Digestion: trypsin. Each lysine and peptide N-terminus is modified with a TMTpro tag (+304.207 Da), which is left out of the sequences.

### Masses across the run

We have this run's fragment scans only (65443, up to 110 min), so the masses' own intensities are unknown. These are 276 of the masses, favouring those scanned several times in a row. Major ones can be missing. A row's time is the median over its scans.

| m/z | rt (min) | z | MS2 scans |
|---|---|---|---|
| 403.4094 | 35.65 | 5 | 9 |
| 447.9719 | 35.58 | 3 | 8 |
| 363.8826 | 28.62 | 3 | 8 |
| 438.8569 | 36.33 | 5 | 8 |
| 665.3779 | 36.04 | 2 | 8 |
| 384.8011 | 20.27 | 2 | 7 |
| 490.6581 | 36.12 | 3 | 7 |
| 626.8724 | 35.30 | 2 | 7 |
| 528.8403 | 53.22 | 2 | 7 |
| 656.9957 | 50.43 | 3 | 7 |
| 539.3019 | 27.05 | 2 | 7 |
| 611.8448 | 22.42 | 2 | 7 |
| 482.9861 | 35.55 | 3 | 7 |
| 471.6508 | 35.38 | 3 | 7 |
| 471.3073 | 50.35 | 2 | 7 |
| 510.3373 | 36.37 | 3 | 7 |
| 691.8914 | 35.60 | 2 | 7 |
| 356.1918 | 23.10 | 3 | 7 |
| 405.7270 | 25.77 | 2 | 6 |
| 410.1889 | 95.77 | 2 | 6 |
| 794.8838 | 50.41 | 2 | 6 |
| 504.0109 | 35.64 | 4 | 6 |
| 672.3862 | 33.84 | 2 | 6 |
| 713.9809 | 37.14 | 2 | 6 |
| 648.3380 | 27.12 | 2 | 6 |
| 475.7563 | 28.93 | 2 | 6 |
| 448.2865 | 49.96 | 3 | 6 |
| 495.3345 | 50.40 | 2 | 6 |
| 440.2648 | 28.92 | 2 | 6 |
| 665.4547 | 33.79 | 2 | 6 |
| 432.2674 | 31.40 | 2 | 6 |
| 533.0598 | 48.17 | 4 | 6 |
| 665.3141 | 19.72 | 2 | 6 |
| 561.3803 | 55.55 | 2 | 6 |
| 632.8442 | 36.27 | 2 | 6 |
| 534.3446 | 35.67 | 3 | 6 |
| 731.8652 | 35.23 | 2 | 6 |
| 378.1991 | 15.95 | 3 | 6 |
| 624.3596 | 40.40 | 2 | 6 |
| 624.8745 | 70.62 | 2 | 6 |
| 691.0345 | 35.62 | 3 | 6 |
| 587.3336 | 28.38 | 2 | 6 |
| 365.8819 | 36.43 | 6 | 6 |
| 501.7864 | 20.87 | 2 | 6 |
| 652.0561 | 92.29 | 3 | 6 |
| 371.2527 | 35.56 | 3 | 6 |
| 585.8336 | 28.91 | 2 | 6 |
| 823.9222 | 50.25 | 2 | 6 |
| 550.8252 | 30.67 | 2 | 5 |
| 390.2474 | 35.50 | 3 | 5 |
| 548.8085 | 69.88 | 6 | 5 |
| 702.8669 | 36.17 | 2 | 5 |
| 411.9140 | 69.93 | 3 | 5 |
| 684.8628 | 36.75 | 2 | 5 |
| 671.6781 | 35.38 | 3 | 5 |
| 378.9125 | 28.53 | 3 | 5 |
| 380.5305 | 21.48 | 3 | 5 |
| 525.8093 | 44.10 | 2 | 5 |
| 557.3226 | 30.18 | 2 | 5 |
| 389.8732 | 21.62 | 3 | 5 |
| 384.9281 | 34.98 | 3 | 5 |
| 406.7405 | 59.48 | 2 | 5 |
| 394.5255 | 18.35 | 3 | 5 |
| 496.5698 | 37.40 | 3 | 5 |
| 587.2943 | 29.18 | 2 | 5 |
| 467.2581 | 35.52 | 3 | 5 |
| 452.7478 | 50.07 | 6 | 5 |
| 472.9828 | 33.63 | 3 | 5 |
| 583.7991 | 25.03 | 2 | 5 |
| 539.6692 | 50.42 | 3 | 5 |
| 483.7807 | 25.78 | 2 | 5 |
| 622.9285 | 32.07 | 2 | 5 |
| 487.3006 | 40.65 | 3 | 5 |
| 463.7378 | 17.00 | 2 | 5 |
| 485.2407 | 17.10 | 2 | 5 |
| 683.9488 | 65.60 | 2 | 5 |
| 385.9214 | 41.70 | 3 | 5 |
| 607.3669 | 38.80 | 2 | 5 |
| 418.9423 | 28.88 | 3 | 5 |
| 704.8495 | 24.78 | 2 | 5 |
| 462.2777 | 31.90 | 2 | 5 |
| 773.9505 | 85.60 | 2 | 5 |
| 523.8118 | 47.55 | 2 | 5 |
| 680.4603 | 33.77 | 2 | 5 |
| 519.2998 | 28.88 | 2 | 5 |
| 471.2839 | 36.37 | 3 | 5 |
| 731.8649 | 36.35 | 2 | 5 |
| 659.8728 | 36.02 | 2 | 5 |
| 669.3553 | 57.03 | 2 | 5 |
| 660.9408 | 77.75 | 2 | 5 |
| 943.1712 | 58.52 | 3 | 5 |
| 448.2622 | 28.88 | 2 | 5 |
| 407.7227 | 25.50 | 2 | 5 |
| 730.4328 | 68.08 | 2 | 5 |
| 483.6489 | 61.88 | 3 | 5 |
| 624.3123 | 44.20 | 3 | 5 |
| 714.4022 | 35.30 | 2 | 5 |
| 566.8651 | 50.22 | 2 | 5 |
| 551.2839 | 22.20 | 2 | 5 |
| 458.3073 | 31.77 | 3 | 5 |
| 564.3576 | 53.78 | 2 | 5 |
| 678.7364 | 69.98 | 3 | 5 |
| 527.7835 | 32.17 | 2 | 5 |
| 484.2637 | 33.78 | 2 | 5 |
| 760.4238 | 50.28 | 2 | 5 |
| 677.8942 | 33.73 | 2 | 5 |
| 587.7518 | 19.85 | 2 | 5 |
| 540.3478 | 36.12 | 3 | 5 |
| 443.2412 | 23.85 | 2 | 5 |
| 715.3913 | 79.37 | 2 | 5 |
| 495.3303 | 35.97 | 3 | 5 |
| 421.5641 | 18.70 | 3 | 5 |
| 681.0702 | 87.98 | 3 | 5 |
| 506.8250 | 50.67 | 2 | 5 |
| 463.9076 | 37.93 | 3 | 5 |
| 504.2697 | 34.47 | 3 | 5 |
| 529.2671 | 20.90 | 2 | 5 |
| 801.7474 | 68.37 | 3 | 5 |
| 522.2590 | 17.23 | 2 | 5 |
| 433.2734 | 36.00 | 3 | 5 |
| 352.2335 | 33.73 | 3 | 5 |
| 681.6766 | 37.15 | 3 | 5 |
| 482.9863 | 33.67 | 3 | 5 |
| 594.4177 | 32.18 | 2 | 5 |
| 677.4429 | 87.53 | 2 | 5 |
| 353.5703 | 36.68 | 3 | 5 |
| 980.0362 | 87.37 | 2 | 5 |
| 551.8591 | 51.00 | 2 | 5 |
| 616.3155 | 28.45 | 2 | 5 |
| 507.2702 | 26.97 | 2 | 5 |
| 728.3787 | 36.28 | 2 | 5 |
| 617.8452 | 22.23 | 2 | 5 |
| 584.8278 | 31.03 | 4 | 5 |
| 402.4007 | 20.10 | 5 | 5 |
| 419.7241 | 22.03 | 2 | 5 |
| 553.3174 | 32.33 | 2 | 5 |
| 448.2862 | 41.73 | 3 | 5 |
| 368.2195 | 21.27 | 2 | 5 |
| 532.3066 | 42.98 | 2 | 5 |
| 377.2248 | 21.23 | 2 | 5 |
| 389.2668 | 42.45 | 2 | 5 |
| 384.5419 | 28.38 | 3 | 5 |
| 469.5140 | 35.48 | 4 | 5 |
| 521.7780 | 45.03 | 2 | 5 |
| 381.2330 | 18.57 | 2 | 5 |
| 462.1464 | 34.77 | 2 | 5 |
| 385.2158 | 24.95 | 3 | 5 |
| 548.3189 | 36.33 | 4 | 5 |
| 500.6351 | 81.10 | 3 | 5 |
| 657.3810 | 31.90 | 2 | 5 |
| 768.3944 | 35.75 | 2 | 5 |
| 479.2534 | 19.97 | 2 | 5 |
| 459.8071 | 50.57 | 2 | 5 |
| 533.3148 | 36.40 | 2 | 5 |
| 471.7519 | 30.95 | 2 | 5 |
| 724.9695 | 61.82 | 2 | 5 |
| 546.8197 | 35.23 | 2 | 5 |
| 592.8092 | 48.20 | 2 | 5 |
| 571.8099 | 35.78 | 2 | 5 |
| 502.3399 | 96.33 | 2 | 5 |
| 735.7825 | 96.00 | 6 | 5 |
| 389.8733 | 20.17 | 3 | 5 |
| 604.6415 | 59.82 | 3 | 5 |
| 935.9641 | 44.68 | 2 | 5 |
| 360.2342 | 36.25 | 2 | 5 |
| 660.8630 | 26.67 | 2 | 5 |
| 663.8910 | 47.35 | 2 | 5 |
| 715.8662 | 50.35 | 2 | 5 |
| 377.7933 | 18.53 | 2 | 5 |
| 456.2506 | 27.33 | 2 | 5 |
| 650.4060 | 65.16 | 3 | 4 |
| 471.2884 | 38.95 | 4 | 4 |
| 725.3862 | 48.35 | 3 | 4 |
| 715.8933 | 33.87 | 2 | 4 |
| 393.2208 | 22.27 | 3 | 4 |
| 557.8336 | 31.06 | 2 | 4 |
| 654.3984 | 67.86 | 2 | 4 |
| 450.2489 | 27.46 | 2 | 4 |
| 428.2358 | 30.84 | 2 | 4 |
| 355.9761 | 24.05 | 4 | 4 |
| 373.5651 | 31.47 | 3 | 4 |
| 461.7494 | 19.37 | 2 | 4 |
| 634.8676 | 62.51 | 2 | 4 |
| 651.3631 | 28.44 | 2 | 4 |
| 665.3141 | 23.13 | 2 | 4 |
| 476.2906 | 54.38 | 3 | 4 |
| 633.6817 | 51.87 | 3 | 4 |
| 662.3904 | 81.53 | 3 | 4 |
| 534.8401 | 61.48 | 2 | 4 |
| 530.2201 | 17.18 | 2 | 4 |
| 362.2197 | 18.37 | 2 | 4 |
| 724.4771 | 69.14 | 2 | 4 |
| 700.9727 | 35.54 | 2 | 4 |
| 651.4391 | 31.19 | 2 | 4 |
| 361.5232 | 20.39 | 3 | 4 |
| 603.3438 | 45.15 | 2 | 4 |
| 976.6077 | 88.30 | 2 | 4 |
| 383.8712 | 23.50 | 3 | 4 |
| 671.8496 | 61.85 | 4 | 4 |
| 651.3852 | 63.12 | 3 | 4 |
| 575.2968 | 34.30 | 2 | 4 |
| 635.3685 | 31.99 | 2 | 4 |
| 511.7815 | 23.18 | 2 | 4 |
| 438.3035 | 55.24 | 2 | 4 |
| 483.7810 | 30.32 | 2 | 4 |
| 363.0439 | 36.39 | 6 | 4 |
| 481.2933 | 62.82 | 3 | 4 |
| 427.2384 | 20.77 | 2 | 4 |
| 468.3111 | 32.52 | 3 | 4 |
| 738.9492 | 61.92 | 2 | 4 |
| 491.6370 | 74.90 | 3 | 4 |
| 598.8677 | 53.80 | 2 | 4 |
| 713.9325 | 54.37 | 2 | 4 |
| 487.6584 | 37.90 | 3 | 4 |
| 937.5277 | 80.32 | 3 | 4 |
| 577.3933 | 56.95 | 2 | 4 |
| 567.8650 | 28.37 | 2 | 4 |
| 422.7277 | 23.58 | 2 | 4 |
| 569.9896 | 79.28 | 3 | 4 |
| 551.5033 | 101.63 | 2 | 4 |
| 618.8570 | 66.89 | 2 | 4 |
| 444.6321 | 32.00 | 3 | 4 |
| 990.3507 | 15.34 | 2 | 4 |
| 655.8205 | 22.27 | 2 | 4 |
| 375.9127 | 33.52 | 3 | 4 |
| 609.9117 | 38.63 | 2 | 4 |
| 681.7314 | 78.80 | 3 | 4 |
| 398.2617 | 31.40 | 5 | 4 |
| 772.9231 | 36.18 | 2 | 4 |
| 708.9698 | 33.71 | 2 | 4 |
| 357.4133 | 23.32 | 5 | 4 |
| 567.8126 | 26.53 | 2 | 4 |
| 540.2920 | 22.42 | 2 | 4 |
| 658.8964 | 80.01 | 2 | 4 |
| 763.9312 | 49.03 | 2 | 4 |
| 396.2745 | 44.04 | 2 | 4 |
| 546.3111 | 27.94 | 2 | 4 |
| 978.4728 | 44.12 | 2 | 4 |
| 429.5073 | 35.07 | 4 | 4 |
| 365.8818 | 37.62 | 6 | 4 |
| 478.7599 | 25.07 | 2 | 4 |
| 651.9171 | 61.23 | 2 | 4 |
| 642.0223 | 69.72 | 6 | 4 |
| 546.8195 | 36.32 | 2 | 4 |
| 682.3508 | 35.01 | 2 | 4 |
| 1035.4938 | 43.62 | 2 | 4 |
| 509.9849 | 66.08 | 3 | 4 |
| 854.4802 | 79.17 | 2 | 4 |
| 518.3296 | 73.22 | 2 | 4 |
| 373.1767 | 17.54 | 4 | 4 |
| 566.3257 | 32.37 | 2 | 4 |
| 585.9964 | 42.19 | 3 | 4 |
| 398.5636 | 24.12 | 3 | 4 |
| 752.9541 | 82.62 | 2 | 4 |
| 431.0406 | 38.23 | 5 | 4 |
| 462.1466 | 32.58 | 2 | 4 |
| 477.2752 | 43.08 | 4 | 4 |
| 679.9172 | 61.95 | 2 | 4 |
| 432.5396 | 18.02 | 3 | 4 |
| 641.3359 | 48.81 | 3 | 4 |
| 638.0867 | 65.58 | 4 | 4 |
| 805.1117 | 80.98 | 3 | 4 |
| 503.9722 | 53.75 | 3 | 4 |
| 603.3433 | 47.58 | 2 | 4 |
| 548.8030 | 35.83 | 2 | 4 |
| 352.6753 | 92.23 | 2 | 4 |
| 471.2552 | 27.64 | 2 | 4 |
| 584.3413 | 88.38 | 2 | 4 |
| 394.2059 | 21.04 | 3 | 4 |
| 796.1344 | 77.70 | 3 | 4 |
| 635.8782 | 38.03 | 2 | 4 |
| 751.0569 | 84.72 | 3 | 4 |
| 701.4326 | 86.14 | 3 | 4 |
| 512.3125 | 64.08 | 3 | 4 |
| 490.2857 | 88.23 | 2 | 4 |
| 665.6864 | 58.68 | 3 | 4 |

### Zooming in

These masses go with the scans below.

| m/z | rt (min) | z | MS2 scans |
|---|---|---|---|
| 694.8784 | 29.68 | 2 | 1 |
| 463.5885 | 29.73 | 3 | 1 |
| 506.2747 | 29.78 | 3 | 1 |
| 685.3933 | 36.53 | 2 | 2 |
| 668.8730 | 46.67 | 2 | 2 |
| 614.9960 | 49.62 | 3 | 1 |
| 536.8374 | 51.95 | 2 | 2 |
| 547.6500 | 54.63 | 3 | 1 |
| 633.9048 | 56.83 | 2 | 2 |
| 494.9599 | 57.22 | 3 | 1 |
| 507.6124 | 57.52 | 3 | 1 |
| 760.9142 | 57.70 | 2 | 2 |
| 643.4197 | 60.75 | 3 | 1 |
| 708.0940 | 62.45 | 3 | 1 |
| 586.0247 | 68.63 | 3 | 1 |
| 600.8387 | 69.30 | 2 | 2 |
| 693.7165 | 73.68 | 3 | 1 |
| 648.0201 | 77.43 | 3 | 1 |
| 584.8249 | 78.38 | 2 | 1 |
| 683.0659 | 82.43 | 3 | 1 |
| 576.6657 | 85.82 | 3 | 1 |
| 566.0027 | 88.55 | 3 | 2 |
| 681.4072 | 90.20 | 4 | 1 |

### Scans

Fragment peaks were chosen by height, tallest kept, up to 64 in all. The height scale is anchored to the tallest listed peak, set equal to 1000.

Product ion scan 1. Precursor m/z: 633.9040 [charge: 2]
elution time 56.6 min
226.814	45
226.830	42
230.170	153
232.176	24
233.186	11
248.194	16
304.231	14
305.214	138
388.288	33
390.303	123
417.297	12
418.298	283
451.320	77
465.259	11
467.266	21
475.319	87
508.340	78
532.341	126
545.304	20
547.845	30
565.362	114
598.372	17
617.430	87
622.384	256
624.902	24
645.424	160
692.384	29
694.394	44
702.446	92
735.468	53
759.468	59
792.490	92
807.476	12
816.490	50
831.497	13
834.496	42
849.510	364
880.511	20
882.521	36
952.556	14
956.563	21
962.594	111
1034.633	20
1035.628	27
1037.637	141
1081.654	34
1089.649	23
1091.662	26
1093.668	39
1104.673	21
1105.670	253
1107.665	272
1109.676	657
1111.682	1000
Peaks accounted for: 849.510 [y7], 418.298 [b1], 622.384 [y4], 645.424 [b4], 305.214 [tag ion], 532.341 [b3], 390.303 [a1], 565.362 [y3], 792.490 [y6], 702.446 [b5], 617.430 [a4], 475.319 [b2], 508.340 [y2], 451.320 [y1], 759.468 [b6], 735.468 [y5], 816.490 [b7], 624.902 [precursor-H2O²⁺]
Rank 1: LGGLGGGK [99%]

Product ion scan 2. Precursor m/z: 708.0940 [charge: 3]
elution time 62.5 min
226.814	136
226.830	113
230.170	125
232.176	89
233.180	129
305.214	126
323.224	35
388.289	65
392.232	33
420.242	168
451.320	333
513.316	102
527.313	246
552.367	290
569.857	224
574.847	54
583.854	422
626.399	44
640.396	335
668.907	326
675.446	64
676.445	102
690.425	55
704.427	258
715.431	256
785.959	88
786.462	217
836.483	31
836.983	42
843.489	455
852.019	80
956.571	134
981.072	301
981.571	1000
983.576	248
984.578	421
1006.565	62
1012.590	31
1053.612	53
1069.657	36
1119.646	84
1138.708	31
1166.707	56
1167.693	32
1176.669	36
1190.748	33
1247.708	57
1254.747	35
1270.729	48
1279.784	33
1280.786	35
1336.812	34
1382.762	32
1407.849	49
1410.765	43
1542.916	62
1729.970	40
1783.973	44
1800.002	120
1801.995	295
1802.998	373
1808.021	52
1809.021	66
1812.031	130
Peaks accounted for: 843.489 [y5], 583.854 [b6²⁺], 640.396 [b7²⁺], 451.320 [y1], 668.907 [b8²⁺], 552.367 [y2], 704.427 [b9²⁺], 715.431 [y3], 527.313 [b5²⁺], 786.462 [y4], 420.242 [b1], 956.571 [y6], 305.214 [tag ion], 785.959 [b10²⁺], 852.019 [y11²⁺], 1166.707 [b6], 574.847 [b6-H2O²⁺], 1053.612 [b5], 1407.849 [b9], 1270.729 [y10], 836.983 [b11²⁺+i], 1069.657 [y7], 1280.786 [b7+i], 1336.812 [b8], 1279.784 [b7], 1138.708 [a6], 836.483 [b11²⁺]
Rank 1: DKGGSLLGAYTK [99%]

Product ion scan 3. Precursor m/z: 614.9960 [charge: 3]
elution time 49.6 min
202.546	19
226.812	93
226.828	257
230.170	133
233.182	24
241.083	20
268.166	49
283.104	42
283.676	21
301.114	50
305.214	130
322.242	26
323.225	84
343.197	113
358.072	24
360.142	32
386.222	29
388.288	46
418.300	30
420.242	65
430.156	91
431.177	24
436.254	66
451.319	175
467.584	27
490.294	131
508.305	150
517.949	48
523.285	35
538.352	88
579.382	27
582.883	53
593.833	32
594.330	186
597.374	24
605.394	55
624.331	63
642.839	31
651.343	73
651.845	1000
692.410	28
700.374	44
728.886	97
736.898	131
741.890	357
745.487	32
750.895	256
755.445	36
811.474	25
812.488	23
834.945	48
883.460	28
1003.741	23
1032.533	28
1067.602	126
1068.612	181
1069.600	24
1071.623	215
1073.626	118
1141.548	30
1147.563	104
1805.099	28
Peaks accounted for: 651.845 [b6²⁺], 741.890 [b8-H2O²⁺], 750.895 [b8²⁺], 594.330 [b5²⁺], 508.305 [b3²⁺], 305.214 [tag ion], 343.197 [y4], 420.242 [b1], 268.166 [internal PAV], 834.945 [b10²⁺], 700.374 [b7²⁺], 523.285 [y6-H2O], 642.839 [b6-H2O²⁺]
Rank 1: DYKGDDPTPAVG [99%]

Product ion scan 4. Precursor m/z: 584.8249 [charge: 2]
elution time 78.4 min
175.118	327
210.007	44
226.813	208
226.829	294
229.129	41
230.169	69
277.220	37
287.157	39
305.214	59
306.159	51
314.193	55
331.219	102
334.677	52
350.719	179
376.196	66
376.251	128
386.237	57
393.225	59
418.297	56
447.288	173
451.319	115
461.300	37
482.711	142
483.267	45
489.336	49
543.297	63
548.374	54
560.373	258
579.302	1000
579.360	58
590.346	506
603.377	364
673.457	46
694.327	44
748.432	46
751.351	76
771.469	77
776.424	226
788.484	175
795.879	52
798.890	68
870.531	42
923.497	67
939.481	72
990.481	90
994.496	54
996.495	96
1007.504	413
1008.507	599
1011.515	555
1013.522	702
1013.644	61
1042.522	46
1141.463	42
Peaks accounted for: 579.302 [y4], 590.346 [b3], 175.118 [y1], 776.424 [b4], 751.351 [y6], 923.497 [b5], 376.196 [y3-NH3], 305.214 [tag ion], 393.225 [y3], 418.297 [b1], 748.432 [a4], 694.327 [y5], 229.129 [y2-NH3]
Rank 1: LGDWFAR [99%]

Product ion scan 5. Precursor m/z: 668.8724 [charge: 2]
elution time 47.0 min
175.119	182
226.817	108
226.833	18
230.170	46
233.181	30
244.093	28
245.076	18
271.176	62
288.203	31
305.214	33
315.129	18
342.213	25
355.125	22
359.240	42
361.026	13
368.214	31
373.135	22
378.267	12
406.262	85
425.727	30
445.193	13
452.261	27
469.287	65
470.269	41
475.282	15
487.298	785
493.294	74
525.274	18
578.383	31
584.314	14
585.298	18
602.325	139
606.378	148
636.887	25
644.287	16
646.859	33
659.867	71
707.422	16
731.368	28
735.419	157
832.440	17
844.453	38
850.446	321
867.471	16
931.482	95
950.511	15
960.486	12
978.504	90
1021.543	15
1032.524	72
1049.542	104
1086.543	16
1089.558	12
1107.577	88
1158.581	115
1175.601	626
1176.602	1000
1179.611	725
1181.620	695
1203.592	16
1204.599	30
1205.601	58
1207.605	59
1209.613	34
Peaks accounted for: 487.298 [y4], 850.446 [b5], 175.119 [y1], 735.419 [b4], 606.378 [b3], 602.325 [y5], 1049.542 [b7], 931.482 [y8], 978.504 [b6], 406.262 [b1], 493.294 [b2], 1032.524 [b7-NH3], 659.867 [precursor-H2O²⁺], 469.287 [y4-H2O], 271.176 [y2-NH3], 359.240 [y3], 470.269 [y4-NH3], 844.453 [y7], 305.214 [tag ion], 578.383 [a3], 288.203 [y2], 731.368 [y6], 342.213 [y3-NH3], 373.135 [internal EDQ], 355.125 [internal EDQ-H2O], 585.298 [y5-NH3], 315.129 [internal DQA], 832.440 [b5-H2O], 707.422 [a4], 950.511 [a6], 1021.543 [a7], 475.282 [b2-H2O], 584.314 [y5-H2O], 445.193 [internal SIED], 960.486 [b6-H2O], 378.267 [a1]
Rank 1: TSIEDQALR [99%]

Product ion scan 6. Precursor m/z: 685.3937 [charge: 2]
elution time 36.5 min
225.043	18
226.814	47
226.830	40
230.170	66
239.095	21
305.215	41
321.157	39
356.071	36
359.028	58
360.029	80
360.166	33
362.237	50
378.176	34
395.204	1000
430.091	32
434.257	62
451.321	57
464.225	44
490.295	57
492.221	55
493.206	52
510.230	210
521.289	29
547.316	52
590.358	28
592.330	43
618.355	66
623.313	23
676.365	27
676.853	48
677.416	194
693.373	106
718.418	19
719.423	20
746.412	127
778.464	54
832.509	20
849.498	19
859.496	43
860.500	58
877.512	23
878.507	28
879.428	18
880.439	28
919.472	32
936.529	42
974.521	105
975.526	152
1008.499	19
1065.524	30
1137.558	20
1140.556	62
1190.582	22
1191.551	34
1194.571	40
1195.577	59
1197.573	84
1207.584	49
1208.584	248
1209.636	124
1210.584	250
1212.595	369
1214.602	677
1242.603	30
Peaks accounted for: 677.416 [y3], 693.373 [b4], 434.257 [b1], 451.321 [y1], 778.464 [y4], 592.330 [b3], 936.529 [y6], 305.215 [tag ion], 919.472 [b6], 521.289 [b2], 849.498 [y5]
Rank 1: ESATPEK [90%]

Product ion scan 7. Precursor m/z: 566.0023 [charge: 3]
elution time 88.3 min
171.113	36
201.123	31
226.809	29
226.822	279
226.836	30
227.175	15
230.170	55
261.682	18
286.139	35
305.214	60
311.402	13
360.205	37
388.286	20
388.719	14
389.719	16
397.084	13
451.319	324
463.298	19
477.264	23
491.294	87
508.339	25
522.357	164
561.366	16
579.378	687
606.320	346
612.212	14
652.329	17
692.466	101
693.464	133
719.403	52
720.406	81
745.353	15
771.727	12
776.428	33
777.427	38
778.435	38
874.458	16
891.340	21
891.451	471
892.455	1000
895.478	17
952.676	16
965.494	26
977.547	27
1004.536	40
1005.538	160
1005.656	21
Peaks accounted for: 579.378 [y3], 891.451 [b5], 606.320 [b2], 451.319 [y1], 522.357 [y2], 692.466 [y4], 491.294 [b1], 305.214 [tag ion], 719.403 [b3], 1004.536 [b6], 171.113 [internal LG], 286.139 [internal DLG], 776.428 [b4], 463.298 [a1], 261.682 [y2²⁺], 561.366 [y3-H2O], 227.175 [internal IL]
Rank 1: WDLGDILGAK [99%]

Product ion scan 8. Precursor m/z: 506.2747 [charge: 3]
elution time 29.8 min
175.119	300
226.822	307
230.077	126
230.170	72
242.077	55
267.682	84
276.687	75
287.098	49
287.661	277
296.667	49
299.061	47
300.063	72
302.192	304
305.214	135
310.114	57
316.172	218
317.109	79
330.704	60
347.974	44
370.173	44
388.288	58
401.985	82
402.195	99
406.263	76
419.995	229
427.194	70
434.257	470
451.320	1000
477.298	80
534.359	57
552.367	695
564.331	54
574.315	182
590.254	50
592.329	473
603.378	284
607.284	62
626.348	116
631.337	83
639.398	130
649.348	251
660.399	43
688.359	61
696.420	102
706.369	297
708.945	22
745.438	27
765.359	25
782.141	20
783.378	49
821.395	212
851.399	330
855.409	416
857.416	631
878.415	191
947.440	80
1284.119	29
Peaks accounted for: 451.320 [y1], 552.367 [y2], 592.329 [b3], 434.257 [b1], 706.369 [b5], 649.348 [b4], 821.395 [b6], 878.415 [b7], 574.315 [b3-H2O], 305.214 [tag ion], 639.398 [y3], 230.077 [internal GGD], 696.420 [y4], 267.682 [y2-H2O²⁺], 631.337 [b4-H2O], 947.440 [b8-H2O], 477.298 [a2], 317.109 [internal SGGD], 406.263 [a1], 276.687 [y2²⁺], 688.359 [b5-H2O], 534.359 [y2-H2O], 564.331 [a3], 287.098 [internal GGDG]
Rank 1: EASGGDGSTK [99%]

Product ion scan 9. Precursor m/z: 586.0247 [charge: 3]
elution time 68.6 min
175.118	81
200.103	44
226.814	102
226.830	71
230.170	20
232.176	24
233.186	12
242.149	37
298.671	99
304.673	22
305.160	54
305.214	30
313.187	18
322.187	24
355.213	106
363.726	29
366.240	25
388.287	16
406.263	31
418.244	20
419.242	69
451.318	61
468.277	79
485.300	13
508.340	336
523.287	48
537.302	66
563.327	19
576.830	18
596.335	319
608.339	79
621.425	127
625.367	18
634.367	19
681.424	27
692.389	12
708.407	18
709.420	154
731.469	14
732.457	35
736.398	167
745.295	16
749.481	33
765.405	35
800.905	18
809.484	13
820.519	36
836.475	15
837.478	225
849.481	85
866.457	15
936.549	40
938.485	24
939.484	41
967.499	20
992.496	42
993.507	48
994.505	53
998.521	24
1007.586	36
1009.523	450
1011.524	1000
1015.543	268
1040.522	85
Peaks accounted for: 508.340 [y2], 596.335 [b2], 837.478 [b4], 709.420 [b3], 621.425 [y3], 468.277 [b1], 451.318 [y1], 936.549 [b5], 820.519 [y5], 1007.586 [b6], 732.457 [y4-NH3], 749.481 [y4], 305.214 [tag ion], 681.424 [a3], 313.187 [internal AQL], 731.469 [y4-H2O], 809.484 [a4], 692.389 [b3-NH3]
Rank 1: YQLQVAQLGK [99%]

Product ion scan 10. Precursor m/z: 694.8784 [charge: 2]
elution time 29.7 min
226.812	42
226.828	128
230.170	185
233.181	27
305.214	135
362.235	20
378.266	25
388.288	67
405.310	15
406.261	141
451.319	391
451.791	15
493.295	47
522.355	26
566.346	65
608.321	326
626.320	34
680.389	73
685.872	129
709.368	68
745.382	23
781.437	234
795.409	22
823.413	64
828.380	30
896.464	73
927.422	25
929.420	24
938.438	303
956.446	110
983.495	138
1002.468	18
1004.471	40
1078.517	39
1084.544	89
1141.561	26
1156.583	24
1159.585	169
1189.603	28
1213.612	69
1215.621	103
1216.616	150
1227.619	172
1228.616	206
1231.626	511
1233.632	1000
Peaks accounted for: 451.319 [y1], 608.321 [b3], 938.438 [b6], 781.437 [y4], 406.261 [b1], 983.495 [y6], 305.214 [tag ion], 685.872 [precursor-H2O²⁺], 896.464 [y5], 680.389 [y3], 709.368 [b4], 566.346 [y2], 823.413 [b5], 493.295 [b2], 378.266 [a1]
Rank 1: TSDTNDK [99%]

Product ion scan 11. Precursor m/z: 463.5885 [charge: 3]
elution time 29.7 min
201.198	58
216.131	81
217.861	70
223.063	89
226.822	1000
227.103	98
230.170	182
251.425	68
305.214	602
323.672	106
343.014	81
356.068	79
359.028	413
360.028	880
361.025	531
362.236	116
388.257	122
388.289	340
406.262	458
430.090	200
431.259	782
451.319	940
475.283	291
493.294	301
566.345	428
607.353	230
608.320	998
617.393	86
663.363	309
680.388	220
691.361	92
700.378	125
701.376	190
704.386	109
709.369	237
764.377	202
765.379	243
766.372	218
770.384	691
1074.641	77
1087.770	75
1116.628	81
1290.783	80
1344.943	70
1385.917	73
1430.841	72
Same neutral mass as scan 10, at another charge and at about the same time. Recurring here: that scan's b1, b2, b3, b4, y1, y2 and y3.
Peaks accounted for: 608.320 [b3], 451.319 [y1], 305.214 [tag ion], 406.262 [b1], 566.345 [y2], 663.363 [y3-NH3], 493.294 [b2], 475.283 [b2-H2O], 709.369 [b4], 680.388 [y3], 691.361 [b4-H2O]
Rank 1: TSDTNDK [99%]

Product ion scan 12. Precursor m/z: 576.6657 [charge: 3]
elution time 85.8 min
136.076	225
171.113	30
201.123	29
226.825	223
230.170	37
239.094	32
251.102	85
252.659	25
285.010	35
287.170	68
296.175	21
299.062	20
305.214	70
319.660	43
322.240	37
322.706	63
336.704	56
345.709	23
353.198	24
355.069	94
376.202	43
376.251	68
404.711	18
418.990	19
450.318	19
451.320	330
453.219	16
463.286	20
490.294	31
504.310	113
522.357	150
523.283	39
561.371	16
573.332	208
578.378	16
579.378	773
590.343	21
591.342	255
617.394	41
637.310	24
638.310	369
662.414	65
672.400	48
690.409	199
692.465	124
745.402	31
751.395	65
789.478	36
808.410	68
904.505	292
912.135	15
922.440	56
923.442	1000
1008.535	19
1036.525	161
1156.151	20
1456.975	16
Against scan 7, the neutral mass is about 31.99 Da heavier. The peaks in common include scan 7's y1, y2, y3 and y4. Shifted by that mass: scan 7's b1 to 523.283, b2 to 638.310, b3 to 751.395, b4 to 808.410, b5 to 923.442.
Peaks accounted for: 923.442 [b5], 579.378 [y3], 638.310 [b2], 451.320 [y1], 1036.525 [b6], 522.357 [y2], 692.465 [y4], 305.214 [tag ion], 808.410 [b4], 751.395 [b3], 523.283 [b1], 171.113 [internal LG], 1008.535 [a6], 561.371 [y3-H2O]
Rank 1: W[Dioxidation]DLGDILGAK [90%]

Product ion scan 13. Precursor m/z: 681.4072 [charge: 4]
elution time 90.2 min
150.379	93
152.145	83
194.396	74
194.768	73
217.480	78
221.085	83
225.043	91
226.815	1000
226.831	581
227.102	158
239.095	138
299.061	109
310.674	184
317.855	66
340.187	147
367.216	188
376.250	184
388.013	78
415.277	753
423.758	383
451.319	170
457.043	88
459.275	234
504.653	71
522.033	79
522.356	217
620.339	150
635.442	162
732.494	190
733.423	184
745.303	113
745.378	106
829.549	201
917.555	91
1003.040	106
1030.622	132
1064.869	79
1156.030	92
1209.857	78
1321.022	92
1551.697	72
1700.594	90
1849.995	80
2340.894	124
Peaks accounted for: 415.277 [y5²⁺], 522.356 [y2], 829.549 [y5], 732.494 [y4], 376.250 [b1], 733.423 [b4], 451.319 [y1], 635.442 [y3], 620.339 [b3], 340.187 [internal PEI], 1030.622 [b7], 917.555 [b6]
Rank 1: APM[Oxidation]ILALANPEPEILPPLAK [99%]

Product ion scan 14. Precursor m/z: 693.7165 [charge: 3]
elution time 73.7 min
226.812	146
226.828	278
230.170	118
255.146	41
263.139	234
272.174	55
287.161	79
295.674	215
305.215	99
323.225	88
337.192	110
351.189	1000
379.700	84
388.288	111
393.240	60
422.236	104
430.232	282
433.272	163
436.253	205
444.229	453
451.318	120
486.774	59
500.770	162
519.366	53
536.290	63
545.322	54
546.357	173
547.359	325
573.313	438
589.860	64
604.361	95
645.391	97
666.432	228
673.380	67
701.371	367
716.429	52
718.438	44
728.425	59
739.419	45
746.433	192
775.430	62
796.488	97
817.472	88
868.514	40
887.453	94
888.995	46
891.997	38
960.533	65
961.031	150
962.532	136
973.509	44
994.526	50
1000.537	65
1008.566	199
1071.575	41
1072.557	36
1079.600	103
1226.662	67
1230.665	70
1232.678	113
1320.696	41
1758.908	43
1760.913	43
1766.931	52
Peaks accounted for: 351.189 [b3²⁺], 444.229 [b4²⁺], 573.313 [b2], 701.371 [b3], 263.139 [y2], 436.253 [b1], 1008.566 [y6], 746.433 [internal PDKT], 500.770 [b5²⁺], 1079.600 [y7], 305.215 [tag ion], 796.488 [y4], 645.391 [internal PDK], 887.453 [b4], 287.161 [b2²⁺], 673.380 [a3], 1000.537 [b5], 536.290 [b6²⁺], 545.322 [a2], 716.429 [internal APDK], 1071.575 [b6]
Rank 1: MHQWIAPDKTPF [99%]

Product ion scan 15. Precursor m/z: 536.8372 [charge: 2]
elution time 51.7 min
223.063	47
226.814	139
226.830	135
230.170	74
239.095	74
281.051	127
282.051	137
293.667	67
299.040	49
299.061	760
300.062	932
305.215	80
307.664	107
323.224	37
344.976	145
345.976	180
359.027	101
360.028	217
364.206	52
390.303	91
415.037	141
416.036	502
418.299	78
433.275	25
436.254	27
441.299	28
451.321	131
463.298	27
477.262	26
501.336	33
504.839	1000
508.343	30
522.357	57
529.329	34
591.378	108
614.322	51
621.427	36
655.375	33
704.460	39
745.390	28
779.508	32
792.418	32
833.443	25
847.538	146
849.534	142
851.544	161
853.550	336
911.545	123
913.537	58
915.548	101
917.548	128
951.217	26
Peaks accounted for: -
Rank 1: not identified

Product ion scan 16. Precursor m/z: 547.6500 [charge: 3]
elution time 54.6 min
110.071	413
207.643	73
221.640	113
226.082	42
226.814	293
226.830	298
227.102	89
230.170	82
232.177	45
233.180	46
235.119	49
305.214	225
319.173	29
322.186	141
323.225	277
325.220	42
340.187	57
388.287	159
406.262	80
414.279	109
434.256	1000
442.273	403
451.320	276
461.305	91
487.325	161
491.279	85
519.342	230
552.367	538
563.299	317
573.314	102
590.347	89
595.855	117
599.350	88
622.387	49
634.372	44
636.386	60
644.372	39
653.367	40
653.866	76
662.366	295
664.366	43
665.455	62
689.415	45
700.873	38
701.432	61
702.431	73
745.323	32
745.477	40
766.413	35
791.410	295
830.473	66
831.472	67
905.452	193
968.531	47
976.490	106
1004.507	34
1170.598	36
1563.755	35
Peaks accounted for: 434.256 [b1], 552.367 [y2], 563.299 [b2], 662.366 [b3], 791.410 [b4], 451.320 [y1], 305.214 [tag ion], 905.452 [b5], 976.490 [b6], 406.262 [a1], 665.455 [y3], 634.372 [a3]
Rank 1: EEVENAITK [99%]

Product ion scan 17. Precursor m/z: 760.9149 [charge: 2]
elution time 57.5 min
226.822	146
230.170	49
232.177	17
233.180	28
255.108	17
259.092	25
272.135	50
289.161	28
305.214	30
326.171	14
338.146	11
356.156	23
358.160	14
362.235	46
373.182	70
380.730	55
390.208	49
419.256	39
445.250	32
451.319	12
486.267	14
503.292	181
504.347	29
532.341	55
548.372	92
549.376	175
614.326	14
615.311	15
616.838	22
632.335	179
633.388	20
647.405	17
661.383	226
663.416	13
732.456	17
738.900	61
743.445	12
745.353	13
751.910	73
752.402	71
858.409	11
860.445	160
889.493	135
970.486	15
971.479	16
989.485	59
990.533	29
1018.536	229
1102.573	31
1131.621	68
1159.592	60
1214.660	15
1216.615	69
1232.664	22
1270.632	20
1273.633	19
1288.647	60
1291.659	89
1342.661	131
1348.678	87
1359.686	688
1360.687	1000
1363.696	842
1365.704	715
Peaks accounted for: 1018.536 [b7], 661.383 [b4], 503.292 [y4], 632.335 [y5], 860.445 [y7], 889.493 [b6], 751.910 [precursor-H2O²⁺], 752.402 [precursor-NH3²⁺], 373.182 [y3-NH3], 1131.621 [b8], 1159.592 [y10], 989.485 [y8], 532.341 [b3], 272.135 [y2-NH3], 390.208 [y3], 362.235 [b1], 419.256 [b2], 1102.573 [y9], 305.214 [tag ion], 504.347 [a3], 289.161 [y2], 1232.664 [b9], 633.388 [a4], 971.479 [y8-H2O], 1214.660 [b9-H2O], 615.311 [y5-NH3], 486.267 [y4-NH3], 358.160 [internal EVE], 614.326 [y5-H2O]
Rank 1: GGLEVEEITNR [99%]

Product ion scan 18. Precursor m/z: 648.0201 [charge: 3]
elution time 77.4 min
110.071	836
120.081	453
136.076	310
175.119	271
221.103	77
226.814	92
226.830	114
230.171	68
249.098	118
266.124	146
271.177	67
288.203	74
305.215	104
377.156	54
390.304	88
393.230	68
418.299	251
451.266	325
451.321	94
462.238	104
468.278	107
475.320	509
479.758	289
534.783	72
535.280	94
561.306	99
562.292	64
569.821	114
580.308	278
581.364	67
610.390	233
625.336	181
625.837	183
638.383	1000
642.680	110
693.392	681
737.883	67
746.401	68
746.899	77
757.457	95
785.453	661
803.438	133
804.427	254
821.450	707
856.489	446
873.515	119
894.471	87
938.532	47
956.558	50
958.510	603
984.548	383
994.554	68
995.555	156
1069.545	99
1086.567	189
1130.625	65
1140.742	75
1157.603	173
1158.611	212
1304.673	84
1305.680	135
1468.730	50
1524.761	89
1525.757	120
Peaks accounted for: 638.383 [b3], 110.071 [Imm-H], 821.450 [y6], 693.392 [y5], 785.453 [b4], 958.510 [y7], 475.320 [b2], 120.081 [Imm-F], 856.489 [b5], 984.548 [b6], 451.266 [y3], 136.076 [Imm-Y], 479.758 [y7²⁺], 580.308 [y4], 175.119 [y1], 804.427 [y6-NH3], 418.299 [b1], 610.390 [a3], 1158.611 [y9+i], 1086.567 [y8], 625.837 [b8²⁺+i], 625.336 [b8²⁺], 1157.603 [y9], 266.124 [internal QH], 1305.680 [y10+i], 803.438 [y6-H2O], 1525.757 [y12+i], 305.215 [tag ion], 561.306 [b7²⁺], 1069.545 [y8-NH3], 757.457 [a4], 535.280 [y8-NH3²⁺], 1524.761 [y12], 390.304 [a1], 1304.673 [y10], 746.899 [b10²⁺+i], 288.203 [y2], 534.783 [y8-H2O²⁺], 746.401 [b10²⁺], 271.177 [y2-NH3], 737.883 [b10-NH3²⁺], 562.292 [y4-H2O], 956.558 [a6]
Rank 1: LGYFAQHQLEYLR [99%]

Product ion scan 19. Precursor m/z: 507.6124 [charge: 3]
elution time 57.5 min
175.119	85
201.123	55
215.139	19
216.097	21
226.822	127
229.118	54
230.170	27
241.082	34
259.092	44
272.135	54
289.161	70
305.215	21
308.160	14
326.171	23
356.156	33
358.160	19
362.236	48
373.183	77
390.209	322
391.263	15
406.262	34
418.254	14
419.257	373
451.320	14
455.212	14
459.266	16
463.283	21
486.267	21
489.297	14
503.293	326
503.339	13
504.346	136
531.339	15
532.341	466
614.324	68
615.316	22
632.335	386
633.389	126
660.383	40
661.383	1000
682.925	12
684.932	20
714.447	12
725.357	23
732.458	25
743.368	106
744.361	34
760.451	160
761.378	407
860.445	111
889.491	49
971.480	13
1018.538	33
Same neutral mass as scan 17, in a different charge state and at about the same time. Shared peaks include that scan's b4, b6, b7, y2, y3, y4, y5 and y7.
Peaks accounted for: 661.383 [b4], 532.341 [b3], 761.378 [y6], 632.335 [y5], 419.257 [b2], 503.293 [y4], 390.209 [y3], 760.451 [b5], 504.346 [a3], 633.389 [a4], 860.445 [y7], 743.368 [y6-H2O], 175.119 [y1], 373.183 [y3-NH3], 289.161 [y2], 614.324 [y5-H2O], 201.123 [internal EV-CO], 229.118 [internal EV], 272.135 [y2-NH3], 889.491 [b6], 362.236 [b1], 259.092 [internal EE], 241.082 [internal EE-H2O], 1018.538 [b7], 732.458 [a5], 216.097 [internal TN], 486.267 [y4-NH3], 305.215 [tag ion], 215.139 [internal IT], 358.160 [internal EVE], 391.263 [a2], 308.160 [y5-NH3²⁺], 971.480 [y8-H2O]
Rank 1: GGLEVEEITNR [99%]

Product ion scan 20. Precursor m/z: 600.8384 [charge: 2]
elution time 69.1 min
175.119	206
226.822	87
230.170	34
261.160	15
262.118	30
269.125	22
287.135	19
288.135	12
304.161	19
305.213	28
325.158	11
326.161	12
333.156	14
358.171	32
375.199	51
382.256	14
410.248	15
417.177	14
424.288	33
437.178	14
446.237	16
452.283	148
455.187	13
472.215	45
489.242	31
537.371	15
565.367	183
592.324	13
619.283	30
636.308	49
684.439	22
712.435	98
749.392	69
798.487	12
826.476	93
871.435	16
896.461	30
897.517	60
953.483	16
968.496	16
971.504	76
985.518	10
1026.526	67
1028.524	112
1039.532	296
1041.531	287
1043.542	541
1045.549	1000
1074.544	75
Peaks accounted for: 175.119 [y1], 565.367 [b2], 452.283 [b1], 712.435 [b3], 826.476 [b4], 749.392 [y6], 897.517 [b5], 375.199 [y3], 636.308 [y5], 472.215 [y4-NH3], 424.288 [a1], 358.171 [y3-NH3], 489.242 [y4], 619.283 [y5-NH3], 305.213 [tag ion], 684.439 [a3], 287.135 [y2-NH3], 304.161 [y2], 446.237 [internal IFNA], 537.371 [a2], 333.156 [internal FNA], 592.324 [precursor-NH3²⁺], 798.487 [a4]
Rank 1: FIFNAER [99%]

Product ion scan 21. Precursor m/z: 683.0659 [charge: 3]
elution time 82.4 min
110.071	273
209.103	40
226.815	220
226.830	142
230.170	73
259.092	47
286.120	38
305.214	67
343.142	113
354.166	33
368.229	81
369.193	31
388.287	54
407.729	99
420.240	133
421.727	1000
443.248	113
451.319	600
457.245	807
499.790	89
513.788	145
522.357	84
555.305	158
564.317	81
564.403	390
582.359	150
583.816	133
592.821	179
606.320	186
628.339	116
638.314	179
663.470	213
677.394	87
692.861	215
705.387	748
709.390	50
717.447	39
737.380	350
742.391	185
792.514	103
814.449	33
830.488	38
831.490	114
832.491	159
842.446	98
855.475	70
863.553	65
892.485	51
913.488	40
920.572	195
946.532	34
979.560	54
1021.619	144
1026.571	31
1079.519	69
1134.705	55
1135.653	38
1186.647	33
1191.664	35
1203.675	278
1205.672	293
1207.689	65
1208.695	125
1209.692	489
Peaks accounted for: 421.727 [b4²⁺], 457.245 [b5²⁺], 705.387 [b3], 451.319 [y1], 564.403 [y2], 110.071 [Imm-H], 692.861 [b10²⁺], 663.470 [y3], 920.572 [y6], 606.320 [b2], 742.391 [b11²⁺], 592.821 [b8²⁺], 555.305 [b7-H2O²⁺], 513.788 [b6²⁺], 1021.619 [y7], 420.240 [b1], 583.816 [b8-H2O²⁺], 628.339 [b9²⁺], 792.514 [y4], 842.446 [b4], 677.394 [precursor-NH3³⁺], 305.214 [tag ion], 863.553 [y5], 1134.705 [y8], 913.488 [b5], 209.103 [internal HA], 814.449 [a4], 1026.571 [b6]
Rank 1: DWVHALTGAEVLK [99%]

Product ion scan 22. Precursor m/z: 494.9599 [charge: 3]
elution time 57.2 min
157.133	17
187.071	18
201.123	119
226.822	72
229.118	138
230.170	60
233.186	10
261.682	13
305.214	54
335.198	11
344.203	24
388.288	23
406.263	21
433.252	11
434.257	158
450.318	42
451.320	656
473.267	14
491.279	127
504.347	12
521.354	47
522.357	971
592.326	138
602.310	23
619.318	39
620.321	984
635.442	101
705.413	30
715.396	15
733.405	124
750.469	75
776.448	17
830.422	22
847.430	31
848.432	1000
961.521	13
Peaks accounted for: 848.432 [b5], 620.321 [b3], 522.357 [y2], 451.320 [y1], 434.257 [b1], 229.118 [internal ID], 592.326 [a3], 491.279 [b2], 733.405 [b4], 201.123 [internal ID-CO], 635.442 [y3], 750.469 [y4], 305.214 [tag ion], 705.413 [a4], 602.310 [b3-H2O], 830.422 [b5-H2O], 406.263 [a1], 187.071 [internal GE], 715.396 [b4-H2O], 473.267 [b2-H2O], 261.682 [y2²⁺], 961.521 [b6], 504.347 [y2-H2O]
Rank 1: EGEIDIAK [99%]

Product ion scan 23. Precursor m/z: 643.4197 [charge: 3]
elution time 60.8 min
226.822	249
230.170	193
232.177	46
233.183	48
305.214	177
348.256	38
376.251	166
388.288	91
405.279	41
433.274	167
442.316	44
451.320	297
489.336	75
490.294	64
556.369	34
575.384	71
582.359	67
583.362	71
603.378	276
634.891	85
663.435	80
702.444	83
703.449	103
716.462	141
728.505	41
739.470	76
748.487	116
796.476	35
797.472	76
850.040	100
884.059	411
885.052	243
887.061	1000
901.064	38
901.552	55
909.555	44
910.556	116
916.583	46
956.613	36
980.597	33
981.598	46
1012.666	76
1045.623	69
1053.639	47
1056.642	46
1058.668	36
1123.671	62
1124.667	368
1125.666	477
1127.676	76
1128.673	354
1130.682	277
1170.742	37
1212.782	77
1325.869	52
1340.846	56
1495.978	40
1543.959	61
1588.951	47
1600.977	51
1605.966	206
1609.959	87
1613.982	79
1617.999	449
Peaks accounted for: 451.320 [y1], 603.378 [b3], 305.214 [tag ion], 433.274 [b1], 716.462 [b4], 748.487 [y8²⁺], 663.435 [y6²⁺], 1212.782 [y5], 739.470 [b8²⁺], 1012.666 [y3], 575.384 [a3], 1045.623 [b7], 490.294 [b2], 1325.869 [y6], 916.583 [b6], 442.316 [y2²⁺], 405.279 [a1], 1495.978 [y8], 556.369 [y4²⁺]
Rank 1: QGLLTVEKK [99%]

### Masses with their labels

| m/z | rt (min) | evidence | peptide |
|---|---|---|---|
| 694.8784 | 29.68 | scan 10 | TSDTNDK |
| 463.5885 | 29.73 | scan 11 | TSDTNDK |
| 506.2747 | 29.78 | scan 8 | EASGGDGSTK |
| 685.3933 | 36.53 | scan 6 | ESATPEK |
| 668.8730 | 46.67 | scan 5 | TSIEDQALR |
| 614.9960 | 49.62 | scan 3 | DYKGDDPTPAVG |
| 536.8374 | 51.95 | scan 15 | no label |
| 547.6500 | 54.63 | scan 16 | EEVENAITK |
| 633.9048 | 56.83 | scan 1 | LGGLGGGK |
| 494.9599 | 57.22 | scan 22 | EGEIDIAK |
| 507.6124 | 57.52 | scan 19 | GGLEVEEITNR |
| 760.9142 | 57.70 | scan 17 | GGLEVEEITNR |
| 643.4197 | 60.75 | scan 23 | QGLLTVEKK |
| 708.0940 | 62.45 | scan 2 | DKGGSLLGAYTK |
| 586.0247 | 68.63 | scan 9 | YQLQVAQLGK |
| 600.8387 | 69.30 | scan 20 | FIFNAER |
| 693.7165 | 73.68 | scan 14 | MHQWIAPDKTPF |
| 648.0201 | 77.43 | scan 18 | LGYFAQHQLEYLR |
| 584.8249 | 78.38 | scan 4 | LGDWFAR |
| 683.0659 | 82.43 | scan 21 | DWVHALTGAEVLK |
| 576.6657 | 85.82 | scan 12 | W[Dioxidation]DLGDILGAK |
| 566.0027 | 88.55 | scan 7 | WDLGDILGAK |
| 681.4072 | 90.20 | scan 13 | APM[Oxidation]ILALANPEPEILPPLAK |